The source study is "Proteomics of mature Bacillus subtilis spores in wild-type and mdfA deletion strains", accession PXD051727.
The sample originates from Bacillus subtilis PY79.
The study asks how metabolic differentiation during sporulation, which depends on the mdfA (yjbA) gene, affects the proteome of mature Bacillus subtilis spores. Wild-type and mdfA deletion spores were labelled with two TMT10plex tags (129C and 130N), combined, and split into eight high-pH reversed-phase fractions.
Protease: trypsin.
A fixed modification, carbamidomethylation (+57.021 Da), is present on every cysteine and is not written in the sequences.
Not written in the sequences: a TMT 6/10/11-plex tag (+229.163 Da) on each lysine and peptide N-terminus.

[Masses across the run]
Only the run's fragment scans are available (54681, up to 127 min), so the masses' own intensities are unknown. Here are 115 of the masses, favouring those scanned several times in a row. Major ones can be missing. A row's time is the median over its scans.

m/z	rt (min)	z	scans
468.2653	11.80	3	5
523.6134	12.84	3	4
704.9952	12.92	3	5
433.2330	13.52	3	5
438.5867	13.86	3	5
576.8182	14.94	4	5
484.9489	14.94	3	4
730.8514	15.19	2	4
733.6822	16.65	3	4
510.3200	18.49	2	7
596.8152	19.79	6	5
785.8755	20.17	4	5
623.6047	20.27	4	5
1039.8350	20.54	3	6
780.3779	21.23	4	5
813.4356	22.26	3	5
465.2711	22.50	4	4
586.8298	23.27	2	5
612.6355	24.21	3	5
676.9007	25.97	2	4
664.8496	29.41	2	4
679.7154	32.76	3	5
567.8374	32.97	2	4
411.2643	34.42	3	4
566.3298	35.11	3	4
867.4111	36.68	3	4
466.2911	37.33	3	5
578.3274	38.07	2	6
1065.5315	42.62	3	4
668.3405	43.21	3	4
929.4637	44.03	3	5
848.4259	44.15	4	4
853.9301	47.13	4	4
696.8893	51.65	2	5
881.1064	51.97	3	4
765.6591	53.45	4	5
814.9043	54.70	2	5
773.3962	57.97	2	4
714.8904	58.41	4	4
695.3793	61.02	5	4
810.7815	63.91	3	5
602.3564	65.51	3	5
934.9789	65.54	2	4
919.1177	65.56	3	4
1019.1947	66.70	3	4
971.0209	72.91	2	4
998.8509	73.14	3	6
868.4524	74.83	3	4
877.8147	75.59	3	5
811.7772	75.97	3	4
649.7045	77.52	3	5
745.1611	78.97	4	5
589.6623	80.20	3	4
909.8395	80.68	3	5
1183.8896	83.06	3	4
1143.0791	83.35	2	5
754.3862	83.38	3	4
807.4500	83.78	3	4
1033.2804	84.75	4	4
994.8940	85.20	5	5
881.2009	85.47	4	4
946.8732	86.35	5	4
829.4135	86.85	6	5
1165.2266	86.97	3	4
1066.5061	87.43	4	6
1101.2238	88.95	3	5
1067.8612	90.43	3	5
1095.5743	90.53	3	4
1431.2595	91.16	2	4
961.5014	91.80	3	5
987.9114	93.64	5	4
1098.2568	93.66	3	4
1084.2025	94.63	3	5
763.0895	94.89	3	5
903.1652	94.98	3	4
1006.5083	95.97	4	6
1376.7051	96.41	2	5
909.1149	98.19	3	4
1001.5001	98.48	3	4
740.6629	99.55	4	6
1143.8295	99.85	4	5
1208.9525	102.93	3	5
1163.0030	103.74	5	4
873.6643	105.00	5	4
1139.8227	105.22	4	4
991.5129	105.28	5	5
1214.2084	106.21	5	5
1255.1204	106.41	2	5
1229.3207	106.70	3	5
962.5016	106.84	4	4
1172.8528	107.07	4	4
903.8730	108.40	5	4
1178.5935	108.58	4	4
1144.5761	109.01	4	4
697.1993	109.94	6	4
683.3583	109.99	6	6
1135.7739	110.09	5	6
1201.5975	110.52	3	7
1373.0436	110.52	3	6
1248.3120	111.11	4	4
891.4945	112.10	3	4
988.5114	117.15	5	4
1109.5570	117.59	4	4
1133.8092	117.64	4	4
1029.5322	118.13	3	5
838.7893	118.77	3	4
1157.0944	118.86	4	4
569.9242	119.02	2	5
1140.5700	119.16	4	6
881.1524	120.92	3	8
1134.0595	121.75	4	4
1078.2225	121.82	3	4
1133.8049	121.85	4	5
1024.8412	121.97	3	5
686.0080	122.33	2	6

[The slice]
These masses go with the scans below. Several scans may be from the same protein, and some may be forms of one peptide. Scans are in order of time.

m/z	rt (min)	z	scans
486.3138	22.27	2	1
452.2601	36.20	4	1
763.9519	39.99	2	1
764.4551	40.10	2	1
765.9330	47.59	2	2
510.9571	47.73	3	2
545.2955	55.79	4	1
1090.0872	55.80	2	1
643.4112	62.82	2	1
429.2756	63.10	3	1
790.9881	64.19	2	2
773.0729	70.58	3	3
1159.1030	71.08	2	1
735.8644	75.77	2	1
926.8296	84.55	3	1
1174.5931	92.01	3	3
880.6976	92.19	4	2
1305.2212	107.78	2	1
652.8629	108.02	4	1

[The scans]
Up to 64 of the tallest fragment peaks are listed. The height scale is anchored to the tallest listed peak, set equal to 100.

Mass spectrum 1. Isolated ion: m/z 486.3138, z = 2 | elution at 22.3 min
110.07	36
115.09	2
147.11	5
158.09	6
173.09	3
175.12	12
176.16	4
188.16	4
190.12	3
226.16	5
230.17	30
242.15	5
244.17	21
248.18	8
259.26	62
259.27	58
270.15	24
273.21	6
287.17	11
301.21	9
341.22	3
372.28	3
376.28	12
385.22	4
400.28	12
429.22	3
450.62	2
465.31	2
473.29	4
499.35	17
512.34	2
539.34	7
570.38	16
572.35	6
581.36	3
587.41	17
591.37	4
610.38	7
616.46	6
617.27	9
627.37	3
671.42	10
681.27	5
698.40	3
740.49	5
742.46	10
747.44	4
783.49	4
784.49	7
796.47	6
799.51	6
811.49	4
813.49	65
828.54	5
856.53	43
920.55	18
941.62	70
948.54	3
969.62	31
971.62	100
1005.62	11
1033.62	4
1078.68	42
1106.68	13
Suggested sequence: AGILGVGR (0.85)
Source protein: Beta-ketoacyl-[acyl-carrier-protein] synthase III 1 (fabHA, O34746)
Identified fragments: y1-NH3 158.09 | y1 175.12 | cleaved tag 230.17 | a1 273.21 | b1 301.21 | y7 671.42 | b6 740.49 | precursor 971.62

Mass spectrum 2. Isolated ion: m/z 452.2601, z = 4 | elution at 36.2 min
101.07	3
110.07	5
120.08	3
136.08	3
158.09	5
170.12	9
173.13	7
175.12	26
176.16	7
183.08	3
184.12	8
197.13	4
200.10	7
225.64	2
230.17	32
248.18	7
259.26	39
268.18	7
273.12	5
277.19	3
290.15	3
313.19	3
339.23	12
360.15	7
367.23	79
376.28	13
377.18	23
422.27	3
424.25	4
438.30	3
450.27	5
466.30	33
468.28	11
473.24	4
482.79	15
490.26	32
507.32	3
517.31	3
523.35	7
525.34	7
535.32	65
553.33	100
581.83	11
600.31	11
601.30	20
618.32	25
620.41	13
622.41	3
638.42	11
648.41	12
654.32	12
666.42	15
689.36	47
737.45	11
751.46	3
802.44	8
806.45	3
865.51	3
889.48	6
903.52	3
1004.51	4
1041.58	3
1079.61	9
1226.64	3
Suggested sequence: HTIM(ox)NGREVFK (0.99)
Source protein: Beta-ketoacyl-[acyl-carrier-protein] synthase III 1 (fabHA, O34746)
Identified fragments: Imm-H 110.07 | Imm-F 120.08 | b1++ 184.12 | b2-H2O++ 225.64 | cleaved tag 230.17 | a1 339.23 | b1 367.23 | y1 376.28 | b2-H2O 450.27 | b2 468.28 | y6++ 482.79 | y2 523.35 | y3 622.41 | y4 751.46

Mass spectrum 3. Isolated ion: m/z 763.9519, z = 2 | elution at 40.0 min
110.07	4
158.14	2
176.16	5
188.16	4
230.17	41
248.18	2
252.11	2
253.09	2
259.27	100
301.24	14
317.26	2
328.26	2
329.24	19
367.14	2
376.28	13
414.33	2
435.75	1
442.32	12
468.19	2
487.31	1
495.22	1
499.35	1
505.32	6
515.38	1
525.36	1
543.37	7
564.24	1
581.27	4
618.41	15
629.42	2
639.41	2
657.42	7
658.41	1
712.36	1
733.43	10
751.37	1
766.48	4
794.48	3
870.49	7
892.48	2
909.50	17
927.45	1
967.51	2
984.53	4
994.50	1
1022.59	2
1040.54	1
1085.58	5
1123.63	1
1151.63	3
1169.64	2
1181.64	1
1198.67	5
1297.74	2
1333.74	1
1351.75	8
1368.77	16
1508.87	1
Suggested sequence: VLTNHDLEK (0.99)
Source protein: Beta-ketoacyl-[acyl-carrier-protein] synthase III 1 (fabHA, O34746)
Identified fragments: Imm-H 110.07 | cleaved tag 230.17 | int NH 252.11 | int HD 253.09 | a1 301.24 | b1 329.24 | int NHD 367.14 | y1 376.28 | a2 414.33 | y5++ 435.75 | b2 442.32 | int TNHD 468.19 | y2-H2O 487.31 | int HDLE 495.22 | y2 505.32 | a3 515.38 | b3-H2O 525.36 | b3 543.37 | y3 618.41 | a4 629.42 | b4-H2O 639.41 | b4 657.42 | y4 733.43 | a5 766.48 | b5 794.48 | y5 870.49 | b6-NH3 892.48 | b6 909.50 | y6-NH3 967.51 | y6 984.53 | b7 1022.59 | y7 1085.58 | a8 1123.63 | b8 1151.63 | y8-NH3 1181.64 | y8 1198.67

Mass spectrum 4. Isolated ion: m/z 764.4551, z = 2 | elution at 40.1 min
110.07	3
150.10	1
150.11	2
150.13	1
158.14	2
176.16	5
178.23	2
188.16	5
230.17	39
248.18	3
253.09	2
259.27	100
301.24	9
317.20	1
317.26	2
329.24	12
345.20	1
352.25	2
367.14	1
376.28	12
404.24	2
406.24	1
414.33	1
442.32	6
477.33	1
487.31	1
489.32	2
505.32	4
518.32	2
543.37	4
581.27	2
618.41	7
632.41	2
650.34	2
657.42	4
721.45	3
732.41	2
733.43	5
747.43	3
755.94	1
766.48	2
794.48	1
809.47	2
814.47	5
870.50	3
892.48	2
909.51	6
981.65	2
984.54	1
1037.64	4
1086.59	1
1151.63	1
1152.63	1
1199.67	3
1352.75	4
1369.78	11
Suggested sequence: VLTNHDLEK as its M+1 isotope (0.99)
Source protein: Beta-ketoacyl-[acyl-carrier-protein] synthase III 1 (fabHA, O34746)
Identified fragments: Imm-H 110.07 | cleaved tag 230.17 | a1 301.24 | b1 329.24 | int NHD 367.14 | y1 376.28 | a2 414.33 | b2 442.32 | y2-H2O 487.31 | y2 505.32 | b3 543.37 | y3 618.41 | b4 657.42 | y4 733.43 | a5 766.48 | b5 794.48 | y5 870.50 | b6-NH3 892.48 | b6 909.51 | y6 984.54 | b8 1151.63 | b8 isotope 1152.63

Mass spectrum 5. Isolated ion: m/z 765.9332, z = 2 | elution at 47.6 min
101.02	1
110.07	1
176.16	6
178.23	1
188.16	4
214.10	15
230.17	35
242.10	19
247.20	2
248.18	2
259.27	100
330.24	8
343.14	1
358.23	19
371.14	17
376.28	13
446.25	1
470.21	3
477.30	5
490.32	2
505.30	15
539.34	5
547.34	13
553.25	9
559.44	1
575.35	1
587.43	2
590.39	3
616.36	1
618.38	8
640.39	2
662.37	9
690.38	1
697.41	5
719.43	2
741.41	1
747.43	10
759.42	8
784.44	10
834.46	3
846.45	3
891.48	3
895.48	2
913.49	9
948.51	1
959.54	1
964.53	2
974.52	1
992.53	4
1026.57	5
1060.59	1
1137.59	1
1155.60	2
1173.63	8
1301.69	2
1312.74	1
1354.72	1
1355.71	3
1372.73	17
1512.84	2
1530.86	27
Suggested sequence: QFIESGTYK (0.99)
Source protein: Beta-ketoacyl-[acyl-carrier-protein] synthase III 1 (fabHA, O34746)
Identified fragments: cleaved tag 230.17 | a1 330.24 | b1 358.23 | y1 376.28 | a2 477.30 | b2 505.30 | y2 539.34 | a3 590.39 | b3 618.38 | y3 640.39 | y4 697.41 | a4 719.43 | b4 747.43 | y5 784.44 | b5 834.46 | b6 891.48 | y6-H2O 895.48 | y6 913.49 | a7 964.53 | b7-H2O 974.52 | b7 992.53 | y7 1026.57 | b8-H2O 1137.59 | y8 1173.63 | precursor 1530.86

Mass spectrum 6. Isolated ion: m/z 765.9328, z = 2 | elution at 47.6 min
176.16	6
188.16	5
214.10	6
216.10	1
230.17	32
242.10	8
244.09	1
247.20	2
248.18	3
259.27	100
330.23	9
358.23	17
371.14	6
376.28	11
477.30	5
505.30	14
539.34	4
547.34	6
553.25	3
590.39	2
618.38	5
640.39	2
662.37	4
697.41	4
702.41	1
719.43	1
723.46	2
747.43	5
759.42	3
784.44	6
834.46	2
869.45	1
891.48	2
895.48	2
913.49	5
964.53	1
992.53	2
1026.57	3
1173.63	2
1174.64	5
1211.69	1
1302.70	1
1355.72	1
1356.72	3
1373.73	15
Same precursor as scan 5 and at about the same time. Shared peaks include scan 5's y1, y2, y3, y4, y5, y6, y7 and y8.
Suggested sequence: QFIESGTYK (0.99)
Source protein: Beta-ketoacyl-[acyl-carrier-protein] synthase III 1 (fabHA, O34746)
Identified fragments: cleaved tag 230.17 | a1 330.23 | b1 358.23 | y1 376.28 | a2 477.30 | b2 505.30 | y2 539.34 | a3 590.39 | b3 618.38 | y3 640.39 | y4 697.41 | a4 719.43 | b4 747.43 | y5 784.44 | b5 834.46 | b6 891.48 | y6-H2O 895.48 | y6 913.49 | a7 964.53 | b7 992.53 | y7 1026.57 | y8 1173.63

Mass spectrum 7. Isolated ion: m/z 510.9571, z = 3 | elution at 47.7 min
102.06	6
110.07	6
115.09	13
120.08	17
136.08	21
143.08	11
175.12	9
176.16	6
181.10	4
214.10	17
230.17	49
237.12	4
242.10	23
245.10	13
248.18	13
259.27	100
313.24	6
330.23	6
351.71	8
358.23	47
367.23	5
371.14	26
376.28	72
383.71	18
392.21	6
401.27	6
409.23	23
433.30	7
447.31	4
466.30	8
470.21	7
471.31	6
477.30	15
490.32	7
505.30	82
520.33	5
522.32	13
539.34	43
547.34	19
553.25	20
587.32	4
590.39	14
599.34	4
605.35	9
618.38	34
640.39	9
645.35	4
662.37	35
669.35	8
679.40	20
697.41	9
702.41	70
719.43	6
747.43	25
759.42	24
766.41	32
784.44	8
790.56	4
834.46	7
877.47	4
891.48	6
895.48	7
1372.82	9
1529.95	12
The same neutral mass as scan 6, in a different charge state and at about the same time. Shared peaks include that scan's b4, b5, b6, y1, y2, y3, y4 and y5.
Suggested sequence: QFIESGTYK (0.99)
Source protein: Beta-ketoacyl-[acyl-carrier-protein] synthase III 1 (fabHA, O34746)
Identified fragments: Imm-E 102.06 | Imm-F 120.08 | Imm-Y 136.08 | cleaved tag 230.17 | a1 330.23 | b1 358.23 | y1 376.28 | a2 477.30 | b2 505.30 | y2-NH3 522.32 | y2 539.34 | y8++ 587.32 | a3 590.39 | b3 618.38 | y3 640.39 | y4-H2O 679.40 | y4 697.41 | a4 719.43 | b4 747.43 | y5 784.44 | b5 834.46 | b6 891.48 | y6-H2O 895.48

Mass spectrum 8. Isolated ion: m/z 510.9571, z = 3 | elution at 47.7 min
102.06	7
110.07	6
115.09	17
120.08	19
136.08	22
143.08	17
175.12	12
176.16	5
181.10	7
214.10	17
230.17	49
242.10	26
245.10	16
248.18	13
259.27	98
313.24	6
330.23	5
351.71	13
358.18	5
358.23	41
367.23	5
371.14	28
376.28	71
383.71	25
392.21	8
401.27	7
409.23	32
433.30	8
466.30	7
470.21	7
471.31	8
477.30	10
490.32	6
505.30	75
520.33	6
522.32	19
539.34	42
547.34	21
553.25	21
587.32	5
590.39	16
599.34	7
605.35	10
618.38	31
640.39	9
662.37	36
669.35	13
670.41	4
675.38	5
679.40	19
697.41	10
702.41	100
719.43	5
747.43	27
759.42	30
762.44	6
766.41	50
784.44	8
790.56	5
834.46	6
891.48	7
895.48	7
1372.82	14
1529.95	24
The same precursor as scan 7 and at about the same time. The peaks in common include scan 7's b5, b6, y1, y2, y3, y4, y5 and y8++.
Suggested sequence: QFIESGTYK (0.99)
Source protein: Beta-ketoacyl-[acyl-carrier-protein] synthase III 1 (fabHA, O34746)
Identified fragments: Imm-E 102.06 | Imm-F 120.08 | Imm-Y 136.08 | cleaved tag 230.17 | a1 330.23 | b1 358.23 | y1 376.28 | a2 477.30 | b2 505.30 | y2-NH3 522.32 | y2 539.34 | y8++ 587.32 | a3 590.39 | b3 618.38 | y3 640.39 | y4-H2O 679.40 | y4 697.41 | a4 719.43 | b4 747.43 | y5 784.44 | b5 834.46 | b6 891.48 | y6-H2O 895.48

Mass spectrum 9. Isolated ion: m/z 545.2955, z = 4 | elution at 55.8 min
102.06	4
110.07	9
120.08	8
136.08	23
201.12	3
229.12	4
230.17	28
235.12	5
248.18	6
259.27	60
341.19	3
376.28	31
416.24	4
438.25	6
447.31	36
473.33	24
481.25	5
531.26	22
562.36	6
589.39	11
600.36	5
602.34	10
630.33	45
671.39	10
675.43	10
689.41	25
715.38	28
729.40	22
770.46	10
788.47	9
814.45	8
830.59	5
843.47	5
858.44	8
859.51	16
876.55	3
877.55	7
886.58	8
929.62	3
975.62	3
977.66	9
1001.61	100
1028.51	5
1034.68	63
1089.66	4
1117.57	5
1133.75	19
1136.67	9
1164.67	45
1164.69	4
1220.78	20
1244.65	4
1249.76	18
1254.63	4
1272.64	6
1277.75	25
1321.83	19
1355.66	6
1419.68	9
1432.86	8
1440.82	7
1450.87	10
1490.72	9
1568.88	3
Suggested sequence: IAADDVFSSHM(ox)AVAAAK (0.99)
Source protein: Beta-ketoacyl-[acyl-carrier-protein] synthase III 1 (fabHA, O34746)
Identified fragments: Imm-H 110.07 | Imm-F 120.08 | cleaved tag 230.17 | y1 376.28 | y2 447.31 | y4 589.39 | b4 600.36 | b5 715.38 | b6 814.45 | b9-H2O 1117.57 | a10 1244.65 | b10-H2O 1254.63 | b10 1272.64 | b11 1419.68 | b12 1490.72
Probably mixed in: TVSATVAVEVAK, charge 3, m/z 545.00; its peaks: y4 675.43 | b5 689.41 | b6 788.47 | b7 859.51

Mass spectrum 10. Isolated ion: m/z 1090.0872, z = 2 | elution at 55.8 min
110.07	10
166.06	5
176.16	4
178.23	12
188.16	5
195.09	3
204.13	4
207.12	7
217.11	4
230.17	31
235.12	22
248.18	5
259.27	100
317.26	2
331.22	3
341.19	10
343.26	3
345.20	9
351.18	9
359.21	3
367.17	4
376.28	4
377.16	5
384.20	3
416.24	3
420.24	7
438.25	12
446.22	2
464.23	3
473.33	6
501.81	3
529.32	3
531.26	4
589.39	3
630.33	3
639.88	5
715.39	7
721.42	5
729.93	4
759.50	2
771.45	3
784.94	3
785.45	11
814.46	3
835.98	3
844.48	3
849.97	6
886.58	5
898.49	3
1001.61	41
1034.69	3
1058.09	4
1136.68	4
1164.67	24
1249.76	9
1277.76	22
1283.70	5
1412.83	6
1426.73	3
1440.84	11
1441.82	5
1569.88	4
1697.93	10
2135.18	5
Suggested sequence: IAADDVFSSHM(ox)AVAAAK as its M+1 isotope (0.55)
Source protein: Beta-ketoacyl-[acyl-carrier-protein] synthase III 1 (fabHA, O34746), if the peptide is right
Identified fragments: Imm-H 110.07 | cleaved tag 230.17 | b1 343.26 | y1 376.28 | y4 589.39 | b5 715.39 | y6 759.50 | b6 814.46 | b12-CH4SO 1426.73

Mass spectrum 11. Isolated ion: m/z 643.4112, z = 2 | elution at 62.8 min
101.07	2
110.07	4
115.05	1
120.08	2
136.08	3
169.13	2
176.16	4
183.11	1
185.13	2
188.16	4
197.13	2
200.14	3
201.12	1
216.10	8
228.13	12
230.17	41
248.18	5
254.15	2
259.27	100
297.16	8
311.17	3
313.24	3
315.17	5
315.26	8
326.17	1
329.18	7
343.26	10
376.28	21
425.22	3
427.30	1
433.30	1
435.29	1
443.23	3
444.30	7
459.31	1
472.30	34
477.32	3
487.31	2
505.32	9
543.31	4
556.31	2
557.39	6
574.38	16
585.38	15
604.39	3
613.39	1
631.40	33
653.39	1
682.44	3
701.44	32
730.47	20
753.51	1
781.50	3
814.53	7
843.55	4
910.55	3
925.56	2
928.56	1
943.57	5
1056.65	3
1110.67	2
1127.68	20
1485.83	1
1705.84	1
Suggested sequence: LELPVEK (0.99)
Source protein: Beta-ketoacyl-[acyl-carrier-protein] synthase III 1 (fabHA, O34746)
Identified fragments: cleaved tag 230.17 | a1 315.26 | int PVE 326.17 | b1 343.26 | y1 376.28 | a2 444.30 | b2 472.30 | y2-H2O 487.31 | y2 505.32 | a3 557.39 | b3 585.38 | y3 604.39 | b4 682.44 | y4 701.44 | a5 753.51 | b5 781.50 | y5 814.53 | b6 910.55 | y6-H2O 925.56 | y6 943.57

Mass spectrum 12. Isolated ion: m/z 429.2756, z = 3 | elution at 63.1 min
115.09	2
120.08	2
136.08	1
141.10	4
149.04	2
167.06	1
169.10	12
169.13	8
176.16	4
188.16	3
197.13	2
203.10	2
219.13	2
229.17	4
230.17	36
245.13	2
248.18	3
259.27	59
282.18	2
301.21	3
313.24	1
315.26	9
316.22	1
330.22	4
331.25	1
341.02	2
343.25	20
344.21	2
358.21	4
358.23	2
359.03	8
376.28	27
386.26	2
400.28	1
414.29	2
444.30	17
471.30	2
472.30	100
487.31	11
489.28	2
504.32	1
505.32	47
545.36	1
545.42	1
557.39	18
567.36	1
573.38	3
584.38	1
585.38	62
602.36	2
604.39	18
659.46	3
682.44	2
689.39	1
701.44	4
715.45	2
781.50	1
The same neutral mass as scan 11, at another charge and at about the same time. The peaks in common include that scan's b2, b3, b4, b5, y1, y2, y3 and y4.
Suggested sequence: LELPVEK (0.99)
Source protein: Beta-ketoacyl-[acyl-carrier-protein] synthase III 1 (fabHA, O34746)
Identified fragments: int PV-CO 169.13 | int PV 197.13 | cleaved tag 230.17 | a1 315.26 | b1 343.25 | y1 376.28 | a2 444.30 | b2 472.30 | y2-H2O 487.31 | y2 505.32 | a3 557.39 | b3 585.38 | y3 604.39 | b4 682.44 | y4 701.44 | b5 781.50

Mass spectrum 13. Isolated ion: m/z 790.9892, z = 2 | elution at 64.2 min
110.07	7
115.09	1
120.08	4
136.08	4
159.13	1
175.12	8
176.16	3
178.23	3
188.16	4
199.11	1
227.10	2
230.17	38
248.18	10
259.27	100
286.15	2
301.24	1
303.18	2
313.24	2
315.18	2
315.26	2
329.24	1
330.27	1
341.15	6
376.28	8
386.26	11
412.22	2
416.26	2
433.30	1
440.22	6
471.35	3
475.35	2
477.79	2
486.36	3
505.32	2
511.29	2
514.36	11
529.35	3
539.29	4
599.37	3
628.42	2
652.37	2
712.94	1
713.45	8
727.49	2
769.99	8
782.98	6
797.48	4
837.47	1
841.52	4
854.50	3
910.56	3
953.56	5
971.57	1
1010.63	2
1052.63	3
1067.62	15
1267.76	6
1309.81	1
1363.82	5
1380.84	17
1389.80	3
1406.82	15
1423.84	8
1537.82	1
Suggested sequence: VSLVFM(ox)LAVK (0.90)
Source protein: Transcriptional regulator ManR (manR, O31644)
Identified fragments: Imm-F 120.08 | cleaved tag 230.17 | a1 301.24 | b1 329.24 | y1 376.28 | b2 416.26 | y2 475.35 | b3 529.35 | b4 628.42 | y6 953.56 | y7 1052.63

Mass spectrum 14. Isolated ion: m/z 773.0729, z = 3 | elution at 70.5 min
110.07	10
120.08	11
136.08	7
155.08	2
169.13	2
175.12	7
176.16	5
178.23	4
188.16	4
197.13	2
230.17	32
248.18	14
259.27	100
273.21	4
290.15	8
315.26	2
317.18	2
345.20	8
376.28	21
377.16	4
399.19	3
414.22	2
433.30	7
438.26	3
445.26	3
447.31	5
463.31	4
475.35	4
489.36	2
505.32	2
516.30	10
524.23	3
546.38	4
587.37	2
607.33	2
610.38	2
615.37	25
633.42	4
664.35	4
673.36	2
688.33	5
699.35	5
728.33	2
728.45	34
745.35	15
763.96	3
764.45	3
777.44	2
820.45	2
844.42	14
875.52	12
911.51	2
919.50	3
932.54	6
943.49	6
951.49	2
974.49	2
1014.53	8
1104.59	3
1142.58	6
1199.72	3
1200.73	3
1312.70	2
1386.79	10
Suggested sequence: NTAVLFGDGAGAAVVGPVSDDR (0.99)
Source protein: Beta-ketoacyl-[acyl-carrier-protein] synthase III 1 (fabHA, O34746)
Identified fragments: Imm-F 120.08 | y1 175.12 | cleaved tag 230.17 | y2 290.15 | int PVSD 399.19 | b2 445.26 | b3 516.30 | a4 587.37 | b4 615.37 | y6 688.33 | y7-NH3 728.33 | b5 728.45 | y7 745.35 | y8 844.42 | b6 875.52 | b7 932.54 | y9 943.49 | y10 1014.53 | b9 1104.59 | y12 1142.58

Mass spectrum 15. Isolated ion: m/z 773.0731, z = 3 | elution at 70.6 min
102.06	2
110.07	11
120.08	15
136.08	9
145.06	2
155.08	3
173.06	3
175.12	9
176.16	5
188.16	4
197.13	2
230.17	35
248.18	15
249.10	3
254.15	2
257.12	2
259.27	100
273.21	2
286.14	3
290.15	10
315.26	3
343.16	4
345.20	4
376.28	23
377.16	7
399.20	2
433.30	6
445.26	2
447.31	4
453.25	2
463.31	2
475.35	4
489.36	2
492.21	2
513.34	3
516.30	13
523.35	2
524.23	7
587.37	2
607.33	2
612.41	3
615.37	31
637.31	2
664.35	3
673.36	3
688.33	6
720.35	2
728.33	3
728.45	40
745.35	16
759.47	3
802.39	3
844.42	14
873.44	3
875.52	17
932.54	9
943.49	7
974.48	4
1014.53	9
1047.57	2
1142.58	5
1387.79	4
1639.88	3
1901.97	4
Same precursor as scan 14 and at about the same time. Shared peaks include that scan's y1, y2, y6, y7, y8, y9, y10 and y12.
Suggested sequence: NTAVLFGDGAGAAVVGPVSDDR (0.99)
Source protein: Beta-ketoacyl-[acyl-carrier-protein] synthase III 1 (fabHA, O34746)
Identified fragments: Imm-F 120.08 | y1 175.12 | cleaved tag 230.17 | int VGP 254.15 | int GAGA 257.12 | y2 290.15 | b2 445.26 | y4 492.21 | b3 516.30 | a4 587.37 | b4 615.37 | y6 688.33 | y7-NH3 728.33 | b5 728.45 | y7 745.35 | y8 844.42 | b6 875.52 | b7 932.54 | y9 943.49 | y10 1014.53 | b8 1047.57 | y12 1142.58

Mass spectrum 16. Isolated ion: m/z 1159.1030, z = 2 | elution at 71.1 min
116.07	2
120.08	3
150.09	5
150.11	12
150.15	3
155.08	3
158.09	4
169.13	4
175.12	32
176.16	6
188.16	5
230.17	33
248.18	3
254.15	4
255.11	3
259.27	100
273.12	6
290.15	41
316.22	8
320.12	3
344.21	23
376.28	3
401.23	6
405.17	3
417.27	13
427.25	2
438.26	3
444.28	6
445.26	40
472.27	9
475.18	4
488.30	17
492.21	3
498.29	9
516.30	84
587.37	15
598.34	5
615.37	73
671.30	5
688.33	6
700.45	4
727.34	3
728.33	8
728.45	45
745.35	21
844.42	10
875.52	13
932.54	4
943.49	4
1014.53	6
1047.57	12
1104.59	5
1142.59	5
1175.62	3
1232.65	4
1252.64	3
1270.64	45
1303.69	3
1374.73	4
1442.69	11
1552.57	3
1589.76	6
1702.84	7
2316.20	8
The same neutral mass as scan 14, at another charge. The peaks in common include that scan's y1, y2, y6, y7, y8, y9, y10 and y12.
Suggested sequence: NTAVLFGDGAGAAVVGPVSDDR (0.99)
Source protein: Beta-ketoacyl-[acyl-carrier-protein] synthase III 1 (fabHA, O34746)
Identified fragments: Imm-F 120.08 | int GP 155.08 | y1-NH3 158.09 | y1 175.12 | cleaved tag 230.17 | int VGP 254.15 | y2-NH3 273.12 | y2 290.15 | a1 316.22 | int FGD 320.12 | b1 344.21 | y3 405.17 | a2 417.27 | b2-H2O 427.25 | b2 445.26 | y4-NH3 475.18 | a3 488.30 | y4 492.21 | b3-H2O 498.29 | b3 516.30 | a4 587.37 | b4-NH3 598.34 | b4 615.37 | y6-NH3 671.30 | y6 688.33 | a5 700.45 | y7-H2O 727.34 | y7-NH3 728.33 | b5 728.45 | y7 745.35 | y8 844.42 | b6 875.52 | b7 932.54 | y9 943.49 | y10 1014.53 | b8 1047.57 | b9 1104.59 | y12 1142.59 | b10 1175.62 | b11 1232.65 | y14-H2O 1252.64 | y14 1270.64 | b12 1303.69 | b13 1374.73 | y16 1442.69 | y17 1589.76 | y18 1702.84

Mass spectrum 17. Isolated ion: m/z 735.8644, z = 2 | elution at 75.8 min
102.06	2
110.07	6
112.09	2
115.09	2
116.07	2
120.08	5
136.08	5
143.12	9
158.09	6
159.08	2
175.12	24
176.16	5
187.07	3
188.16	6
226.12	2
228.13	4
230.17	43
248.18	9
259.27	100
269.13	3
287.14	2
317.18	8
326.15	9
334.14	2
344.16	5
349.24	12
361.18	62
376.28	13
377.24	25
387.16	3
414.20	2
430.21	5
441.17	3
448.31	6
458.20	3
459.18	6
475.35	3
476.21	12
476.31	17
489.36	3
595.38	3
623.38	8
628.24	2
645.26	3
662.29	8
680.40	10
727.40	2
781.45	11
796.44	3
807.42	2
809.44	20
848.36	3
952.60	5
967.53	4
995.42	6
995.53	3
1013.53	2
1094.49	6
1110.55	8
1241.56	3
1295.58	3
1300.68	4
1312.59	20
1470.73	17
Suggested sequence: FVFGEWN(deam)GER (0.99)
Source protein: Uncharacterized oxidoreductase YkpB (ykpB, O31717)
Identified fragments: Imm-E 102.06 | Imm-R-NH3 112.09 | Imm-F 120.08 | y1-NH3 158.09 | int GE-CO 159.08 | y1 175.12 | int GE 187.07 | cleaved tag 230.17 | y2-NH3 287.14 | int FGE 334.14 | y3-NH3 344.16 | a1 349.24 | y3 361.18 | b1 377.24 | y6-H2O++ 387.16 | a2 448.31 | y4-H2O 458.20 | y4-NH3 459.18 | y4 476.21 | b2 476.31 | a3 595.38 | b3 623.38 | y5-NH3 645.26 | y5 662.29 | b4 680.40 | a5 781.45 | b5 809.44 | y7 848.36 | a6 967.53 | y8 995.42 | b6 995.53 | y9 1094.49 | b7 1110.55 | precursor 1470.73

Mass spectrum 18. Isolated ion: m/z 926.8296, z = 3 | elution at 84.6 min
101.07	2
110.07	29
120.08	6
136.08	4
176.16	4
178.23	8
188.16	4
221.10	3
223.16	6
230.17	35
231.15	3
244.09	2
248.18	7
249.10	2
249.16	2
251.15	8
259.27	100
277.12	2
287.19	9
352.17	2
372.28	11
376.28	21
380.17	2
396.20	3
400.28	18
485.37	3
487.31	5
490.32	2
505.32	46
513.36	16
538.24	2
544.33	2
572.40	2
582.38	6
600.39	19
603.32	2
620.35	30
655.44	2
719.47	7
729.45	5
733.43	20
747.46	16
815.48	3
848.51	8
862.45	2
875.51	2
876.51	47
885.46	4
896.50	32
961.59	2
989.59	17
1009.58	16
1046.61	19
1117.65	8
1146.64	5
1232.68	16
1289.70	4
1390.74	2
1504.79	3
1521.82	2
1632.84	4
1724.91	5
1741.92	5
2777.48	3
Suggested sequence: GILSFELGADGTGGQHLYLN(deam)EK (0.99)
Source protein: Beta-ketoacyl-[acyl-carrier-protein] synthase III 1 (fabHA, O34746)
Identified fragments: Imm-Q 101.07 | Imm-H 110.07 | Imm-F 120.08 | Imm-Y 136.08 | int HL-CO 223.16 | cleaved tag 230.17 | int GAD 244.09 | int HL 251.15 | int FE 277.12 | b1 287.19 | a2 372.28 | y1 376.28 | int GGQH 380.17 | b2 400.28 | a3 485.37 | y2-H2O 487.31 | y2 505.32 | b3 513.36 | a4 572.40 | b4-H2O 582.38 | b4 600.39 | y3-NH3 603.32 | y3 620.35 | a5 719.47 | b5-H2O 729.45 | y4 733.43 | b5 747.46 | a6 848.51 | b6 876.51 | b16++ 885.46 | y5 896.50 | a7 961.59 | b7 989.59 | y6 1009.58 | b8 1046.61 | b9 1117.65 | y7 1146.64 | b10 1232.68 | b11 1289.70 | b12 1390.74 | b14 1504.79 | b15 1632.84

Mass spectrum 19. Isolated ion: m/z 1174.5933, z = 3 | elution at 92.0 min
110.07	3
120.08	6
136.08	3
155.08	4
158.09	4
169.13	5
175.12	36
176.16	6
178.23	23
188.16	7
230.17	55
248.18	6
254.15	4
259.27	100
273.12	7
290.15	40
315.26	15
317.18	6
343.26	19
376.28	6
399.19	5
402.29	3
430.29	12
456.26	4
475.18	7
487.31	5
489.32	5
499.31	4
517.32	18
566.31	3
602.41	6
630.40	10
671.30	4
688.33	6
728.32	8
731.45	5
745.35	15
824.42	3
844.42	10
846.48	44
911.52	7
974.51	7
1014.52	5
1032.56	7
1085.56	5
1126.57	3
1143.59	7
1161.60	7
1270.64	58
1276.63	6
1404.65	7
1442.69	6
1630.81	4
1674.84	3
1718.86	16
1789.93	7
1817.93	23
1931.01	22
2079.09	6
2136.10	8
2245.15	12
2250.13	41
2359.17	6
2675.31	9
Suggested sequence: LSSITDWEDRNTAVLFGDGAGAAVVGPVSDDR as its M+2 isotope (0.99)
Source protein: Beta-ketoacyl-[acyl-carrier-protein] synthase III 1 (fabHA, O34746)
Identified fragments: Imm-F 120.08 | int GP 155.08 | y1-NH3 158.09 | y1 175.12 | cleaved tag 230.17 | int VGP 254.15 | y2-NH3 273.12 | y2 290.15 | a1 315.26 | b1 343.26 | int PVSD 399.19 | a2 402.29 | b2 430.29 | y4-NH3 475.18 | a3 489.32 | b3-H2O 499.31 | b3 517.32 | a4 602.41 | b4 630.40 | y6-NH3 671.30 | y6 688.33 | y7-NH3 728.32 | b5 731.45 | y7 745.35 | b12++ 824.42 | y8 844.42 | b6 846.48 | y10 1014.52 | b7 1032.56 | y11 1085.56 | b8-H2O 1143.59 | b8 1161.60 | y14 1270.64 | b9 1276.63 | y16 1442.69 | b12-NH3 1630.81 | b13 1718.86 | a14 1789.93 | b14 1817.93 | b15 1931.01 | b18 2250.13 | y24 2359.17

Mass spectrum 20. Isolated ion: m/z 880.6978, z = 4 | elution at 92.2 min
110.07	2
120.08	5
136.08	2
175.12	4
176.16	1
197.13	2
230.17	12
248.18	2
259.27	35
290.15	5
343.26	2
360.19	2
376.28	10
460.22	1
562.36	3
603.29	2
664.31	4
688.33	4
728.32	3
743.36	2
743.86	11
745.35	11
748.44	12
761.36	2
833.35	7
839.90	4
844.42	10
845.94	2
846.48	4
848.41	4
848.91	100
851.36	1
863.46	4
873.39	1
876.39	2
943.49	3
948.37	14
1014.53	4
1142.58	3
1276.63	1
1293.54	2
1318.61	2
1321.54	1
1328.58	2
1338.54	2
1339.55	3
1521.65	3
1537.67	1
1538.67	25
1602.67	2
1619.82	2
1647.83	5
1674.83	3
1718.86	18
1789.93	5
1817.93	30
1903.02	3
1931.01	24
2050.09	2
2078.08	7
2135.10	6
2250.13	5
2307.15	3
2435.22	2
Against scan 15, this peptide measures about 1202.56 Da heavier. Shared peaks include scan 15's y1, y2, y6, y7, y8, y9, y10 and y12. Moved by the same mass: scan 15's b2 to 1647.83 (b12 here), b3 to 1718.86 (b13 here), b4 to 1817.93 (b14 here), b5 to 1931.01 (b15 here), b6 to 2078.08 (b16 here).
Suggested sequence: LSSITDWEDRNTAVLFGDGAGAAVVGPVSDDR (0.99)
Source protein: Beta-ketoacyl-[acyl-carrier-protein] synthase III 1 (fabHA, O34746)
Identified fragments: Imm-F 120.08 | y1 175.12 | cleaved tag 230.17 | y2 290.15 | b1 343.26 | y6 688.33 | y7-NH3 728.32 | y7 745.35 | y8 844.42 | b6 846.48 | y9 943.49 | y10 1014.53 | y12 1142.58 | b9 1276.63 | a12 1619.82 | b12 1647.83 | b13 1718.86 | a14 1789.93 | b14 1817.93 | a15 1903.02 | b15 1931.01 | a16 2050.09 | b16 2078.08 | b17 2135.10 | b18 2250.13 | b19 2307.15 | b21 2435.22

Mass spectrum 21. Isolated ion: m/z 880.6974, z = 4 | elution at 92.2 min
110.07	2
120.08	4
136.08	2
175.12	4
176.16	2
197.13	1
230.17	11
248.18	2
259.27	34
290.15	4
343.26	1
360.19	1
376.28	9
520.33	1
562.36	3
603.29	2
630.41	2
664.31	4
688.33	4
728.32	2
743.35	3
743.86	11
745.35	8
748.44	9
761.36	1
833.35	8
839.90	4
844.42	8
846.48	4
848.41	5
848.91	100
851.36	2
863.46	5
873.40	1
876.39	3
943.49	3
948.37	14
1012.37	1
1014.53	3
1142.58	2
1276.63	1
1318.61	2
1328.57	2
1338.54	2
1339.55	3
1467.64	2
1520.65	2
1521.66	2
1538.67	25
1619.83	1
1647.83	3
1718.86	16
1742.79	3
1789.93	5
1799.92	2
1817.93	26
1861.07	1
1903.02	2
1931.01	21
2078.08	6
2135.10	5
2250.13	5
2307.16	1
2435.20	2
Same precursor as scan 20 and at about the same time. Recurring here: scan 20's y1, y2, y6, y7, y8, y9, y10 and y12.
Suggested sequence: LSSITDWEDRNTAVLFGDGAGAAVVGPVSDDR (0.99)
Source protein: Beta-ketoacyl-[acyl-carrier-protein] synthase III 1 (fabHA, O34746)
Identified fragments: Imm-F 120.08 | y1 175.12 | cleaved tag 230.17 | y2 290.15 | b1 343.26 | b4 630.41 | y6 688.33 | y7-NH3 728.32 | y7 745.35 | y8 844.42 | b6 846.48 | y9 943.49 | y10 1014.53 | y12 1142.58 | b9 1276.63 | a12 1619.83 | b12 1647.83 | b13 1718.86 | a14 1789.93 | b14-H2O 1799.92 | b14 1817.93 | a15 1903.02 | b15 1931.01 | b16 2078.08 | b17 2135.10 | b18 2250.13 | b19 2307.16 | b21 2435.20

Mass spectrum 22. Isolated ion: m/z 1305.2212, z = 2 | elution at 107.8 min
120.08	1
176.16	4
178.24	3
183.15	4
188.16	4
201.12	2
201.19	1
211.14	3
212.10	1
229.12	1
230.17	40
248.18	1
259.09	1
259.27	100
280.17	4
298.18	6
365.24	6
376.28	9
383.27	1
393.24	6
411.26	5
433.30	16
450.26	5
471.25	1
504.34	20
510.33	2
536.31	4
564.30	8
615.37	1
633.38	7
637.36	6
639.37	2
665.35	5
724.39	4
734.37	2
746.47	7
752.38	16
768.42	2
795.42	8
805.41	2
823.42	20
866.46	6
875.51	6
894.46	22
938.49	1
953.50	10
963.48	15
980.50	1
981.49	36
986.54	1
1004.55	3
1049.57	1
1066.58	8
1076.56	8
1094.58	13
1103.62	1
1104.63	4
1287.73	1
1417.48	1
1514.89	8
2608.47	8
Suggested sequence: YGNTSAASIPISLVEELEAGK as its M+2 isotope (0.99)
Source protein: Beta-ketoacyl-[acyl-carrier-protein] synthase III 1 (fabHA, O34746)
Identified fragments: int IP-CO 183.15 | int SI 201.12 | int IP 211.14 | int VE 229.12 | cleaved tag 230.17 | int EE 259.09 | int SIP-H2O 280.17 | int SIP 298.18 | a1 365.24 | y1 376.28 | b1 393.24 | int SIPI 411.26 | y2 433.30 | b2 450.26 | int LVEE 471.25 | y3 504.34 | int PISLV 510.33 | a3 536.31 | b3 564.30 | y4-H2O 615.37 | y4 633.38 | a4 637.36 | int PISLVE 639.37 | b4 665.35 | a5 724.39 | b5-H2O 734.37 | y5 746.47 | b5 752.38 | a6 795.42 | b6-H2O 805.41 | b6 823.42 | a7 866.46 | y6 875.51 | b7 894.46 | a8 953.50 | b8-H2O 963.48 | b8 981.49 | y7-H2O 986.54 | y7 1004.55 | a9 1066.58 | b9-H2O 1076.56 | b9 1094.58 | y8 1103.62 | y8 isotope 1104.63

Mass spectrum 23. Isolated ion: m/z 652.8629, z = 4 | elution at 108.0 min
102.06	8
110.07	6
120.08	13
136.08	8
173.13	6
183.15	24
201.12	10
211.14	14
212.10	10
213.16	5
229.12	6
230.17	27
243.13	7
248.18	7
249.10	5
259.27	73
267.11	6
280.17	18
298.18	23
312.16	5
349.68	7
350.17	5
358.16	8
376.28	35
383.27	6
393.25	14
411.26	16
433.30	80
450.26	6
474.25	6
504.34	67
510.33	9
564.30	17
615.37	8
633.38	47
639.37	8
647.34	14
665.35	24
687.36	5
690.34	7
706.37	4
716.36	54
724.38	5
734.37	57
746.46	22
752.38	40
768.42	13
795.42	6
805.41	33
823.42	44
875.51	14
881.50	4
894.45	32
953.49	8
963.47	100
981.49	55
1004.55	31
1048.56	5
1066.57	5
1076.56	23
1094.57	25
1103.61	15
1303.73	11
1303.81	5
Suggested sequence: YGNTSAASIPISLVEELEAGK as its M+1 isotope (0.99)
Source protein: Beta-ketoacyl-[acyl-carrier-protein] synthase III 1 (fabHA, O34746)
Identified fragments: Imm-E 102.06 | Imm-Y 136.08 | int SI-CO 173.13 | int IP-CO 183.15 | int SI 201.12 | int IP 211.14 | int LV 213.16 | int VE 229.12 | cleaved tag 230.17 | int EL 243.13 | int SIP-H2O 280.17 | int SIP 298.18 | int VEE 358.16 | y1 376.28 | int SIPI 411.26 | y2 433.30 | b2 450.26 | y3 504.34 | int PISLV 510.33 | b3 564.30 | y4-H2O 615.37 | y4 633.38 | int PISLVE 639.37 | b4-H2O 647.34 | b4 665.35 | a5 724.38 | b5-H2O 734.37 | y5 746.46 | b5 752.38 | a6 795.42 | b6-H2O 805.41 | b6 823.42 | y6 875.51 | b7 894.45 | a8 953.49 | b8-H2O 963.47 | b8 981.49 | y7 1004.55 | a9 1066.57 | b9-H2O 1076.56 | b9 1094.57 | y8 1103.61 | y10 1303.73

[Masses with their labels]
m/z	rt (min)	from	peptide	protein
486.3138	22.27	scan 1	AGILGVGR	fabHA
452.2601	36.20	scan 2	HTIM(ox)NGREVFK	fabHA
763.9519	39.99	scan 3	VLTNHDLEK	fabHA
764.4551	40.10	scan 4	VLTNHDLEK as its M+1 isotope	fabHA
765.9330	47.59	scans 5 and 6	QFIESGTYK	fabHA
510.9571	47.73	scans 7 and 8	QFIESGTYK	fabHA
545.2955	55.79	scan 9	IAADDVFSSHM(ox)AVAAAK	fabHA
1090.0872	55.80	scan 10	IAADDVFSSHM(ox)AVAAAK as its M+1 isotope (uncertain)	fabHA, if the peptide is right
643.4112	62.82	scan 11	LELPVEK	fabHA
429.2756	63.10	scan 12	LELPVEK	fabHA
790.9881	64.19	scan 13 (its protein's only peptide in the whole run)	VSLVFM(ox)LAVK	manR (rests on one peptide)
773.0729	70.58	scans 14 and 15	NTAVLFGDGAGAAVVGPVSDDR	fabHA
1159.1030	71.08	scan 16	NTAVLFGDGAGAAVVGPVSDDR	fabHA
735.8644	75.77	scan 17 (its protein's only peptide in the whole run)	FVFGEWN(deam)GER	ykpB (rests on one peptide)
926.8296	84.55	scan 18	GILSFELGADGTGGQHLYLN(deam)EK	fabHA
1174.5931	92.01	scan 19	LSSITDWEDRNTAVLFGDGAGAAVVGPVSDDR as its M+2 isotope	fabHA
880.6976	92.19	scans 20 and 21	LSSITDWEDRNTAVLFGDGAGAAVVGPVSDDR	fabHA
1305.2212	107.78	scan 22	YGNTSAASIPISLVEELEAGK as its M+2 isotope	fabHA
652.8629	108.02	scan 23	YGNTSAASIPISLVEELEAGK as its M+1 isotope	fabHA

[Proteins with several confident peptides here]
- Scans 1, 2, 3, 4, 5, 6, 7, 8, 9, 11, 12, 14, 15, 16, 18, 19, 20, 21, 22 and 23: 10 peptides of Beta-ketoacyl-[acyl-carrier-protein] synthase III 1 (fabHA, O34746). These scans cover residues 3-10, 16-24, 44-60, 124-132, 142-195, 197-207, 251-257 and 265-285 of its 312 residues. Scan 10 may belong here too.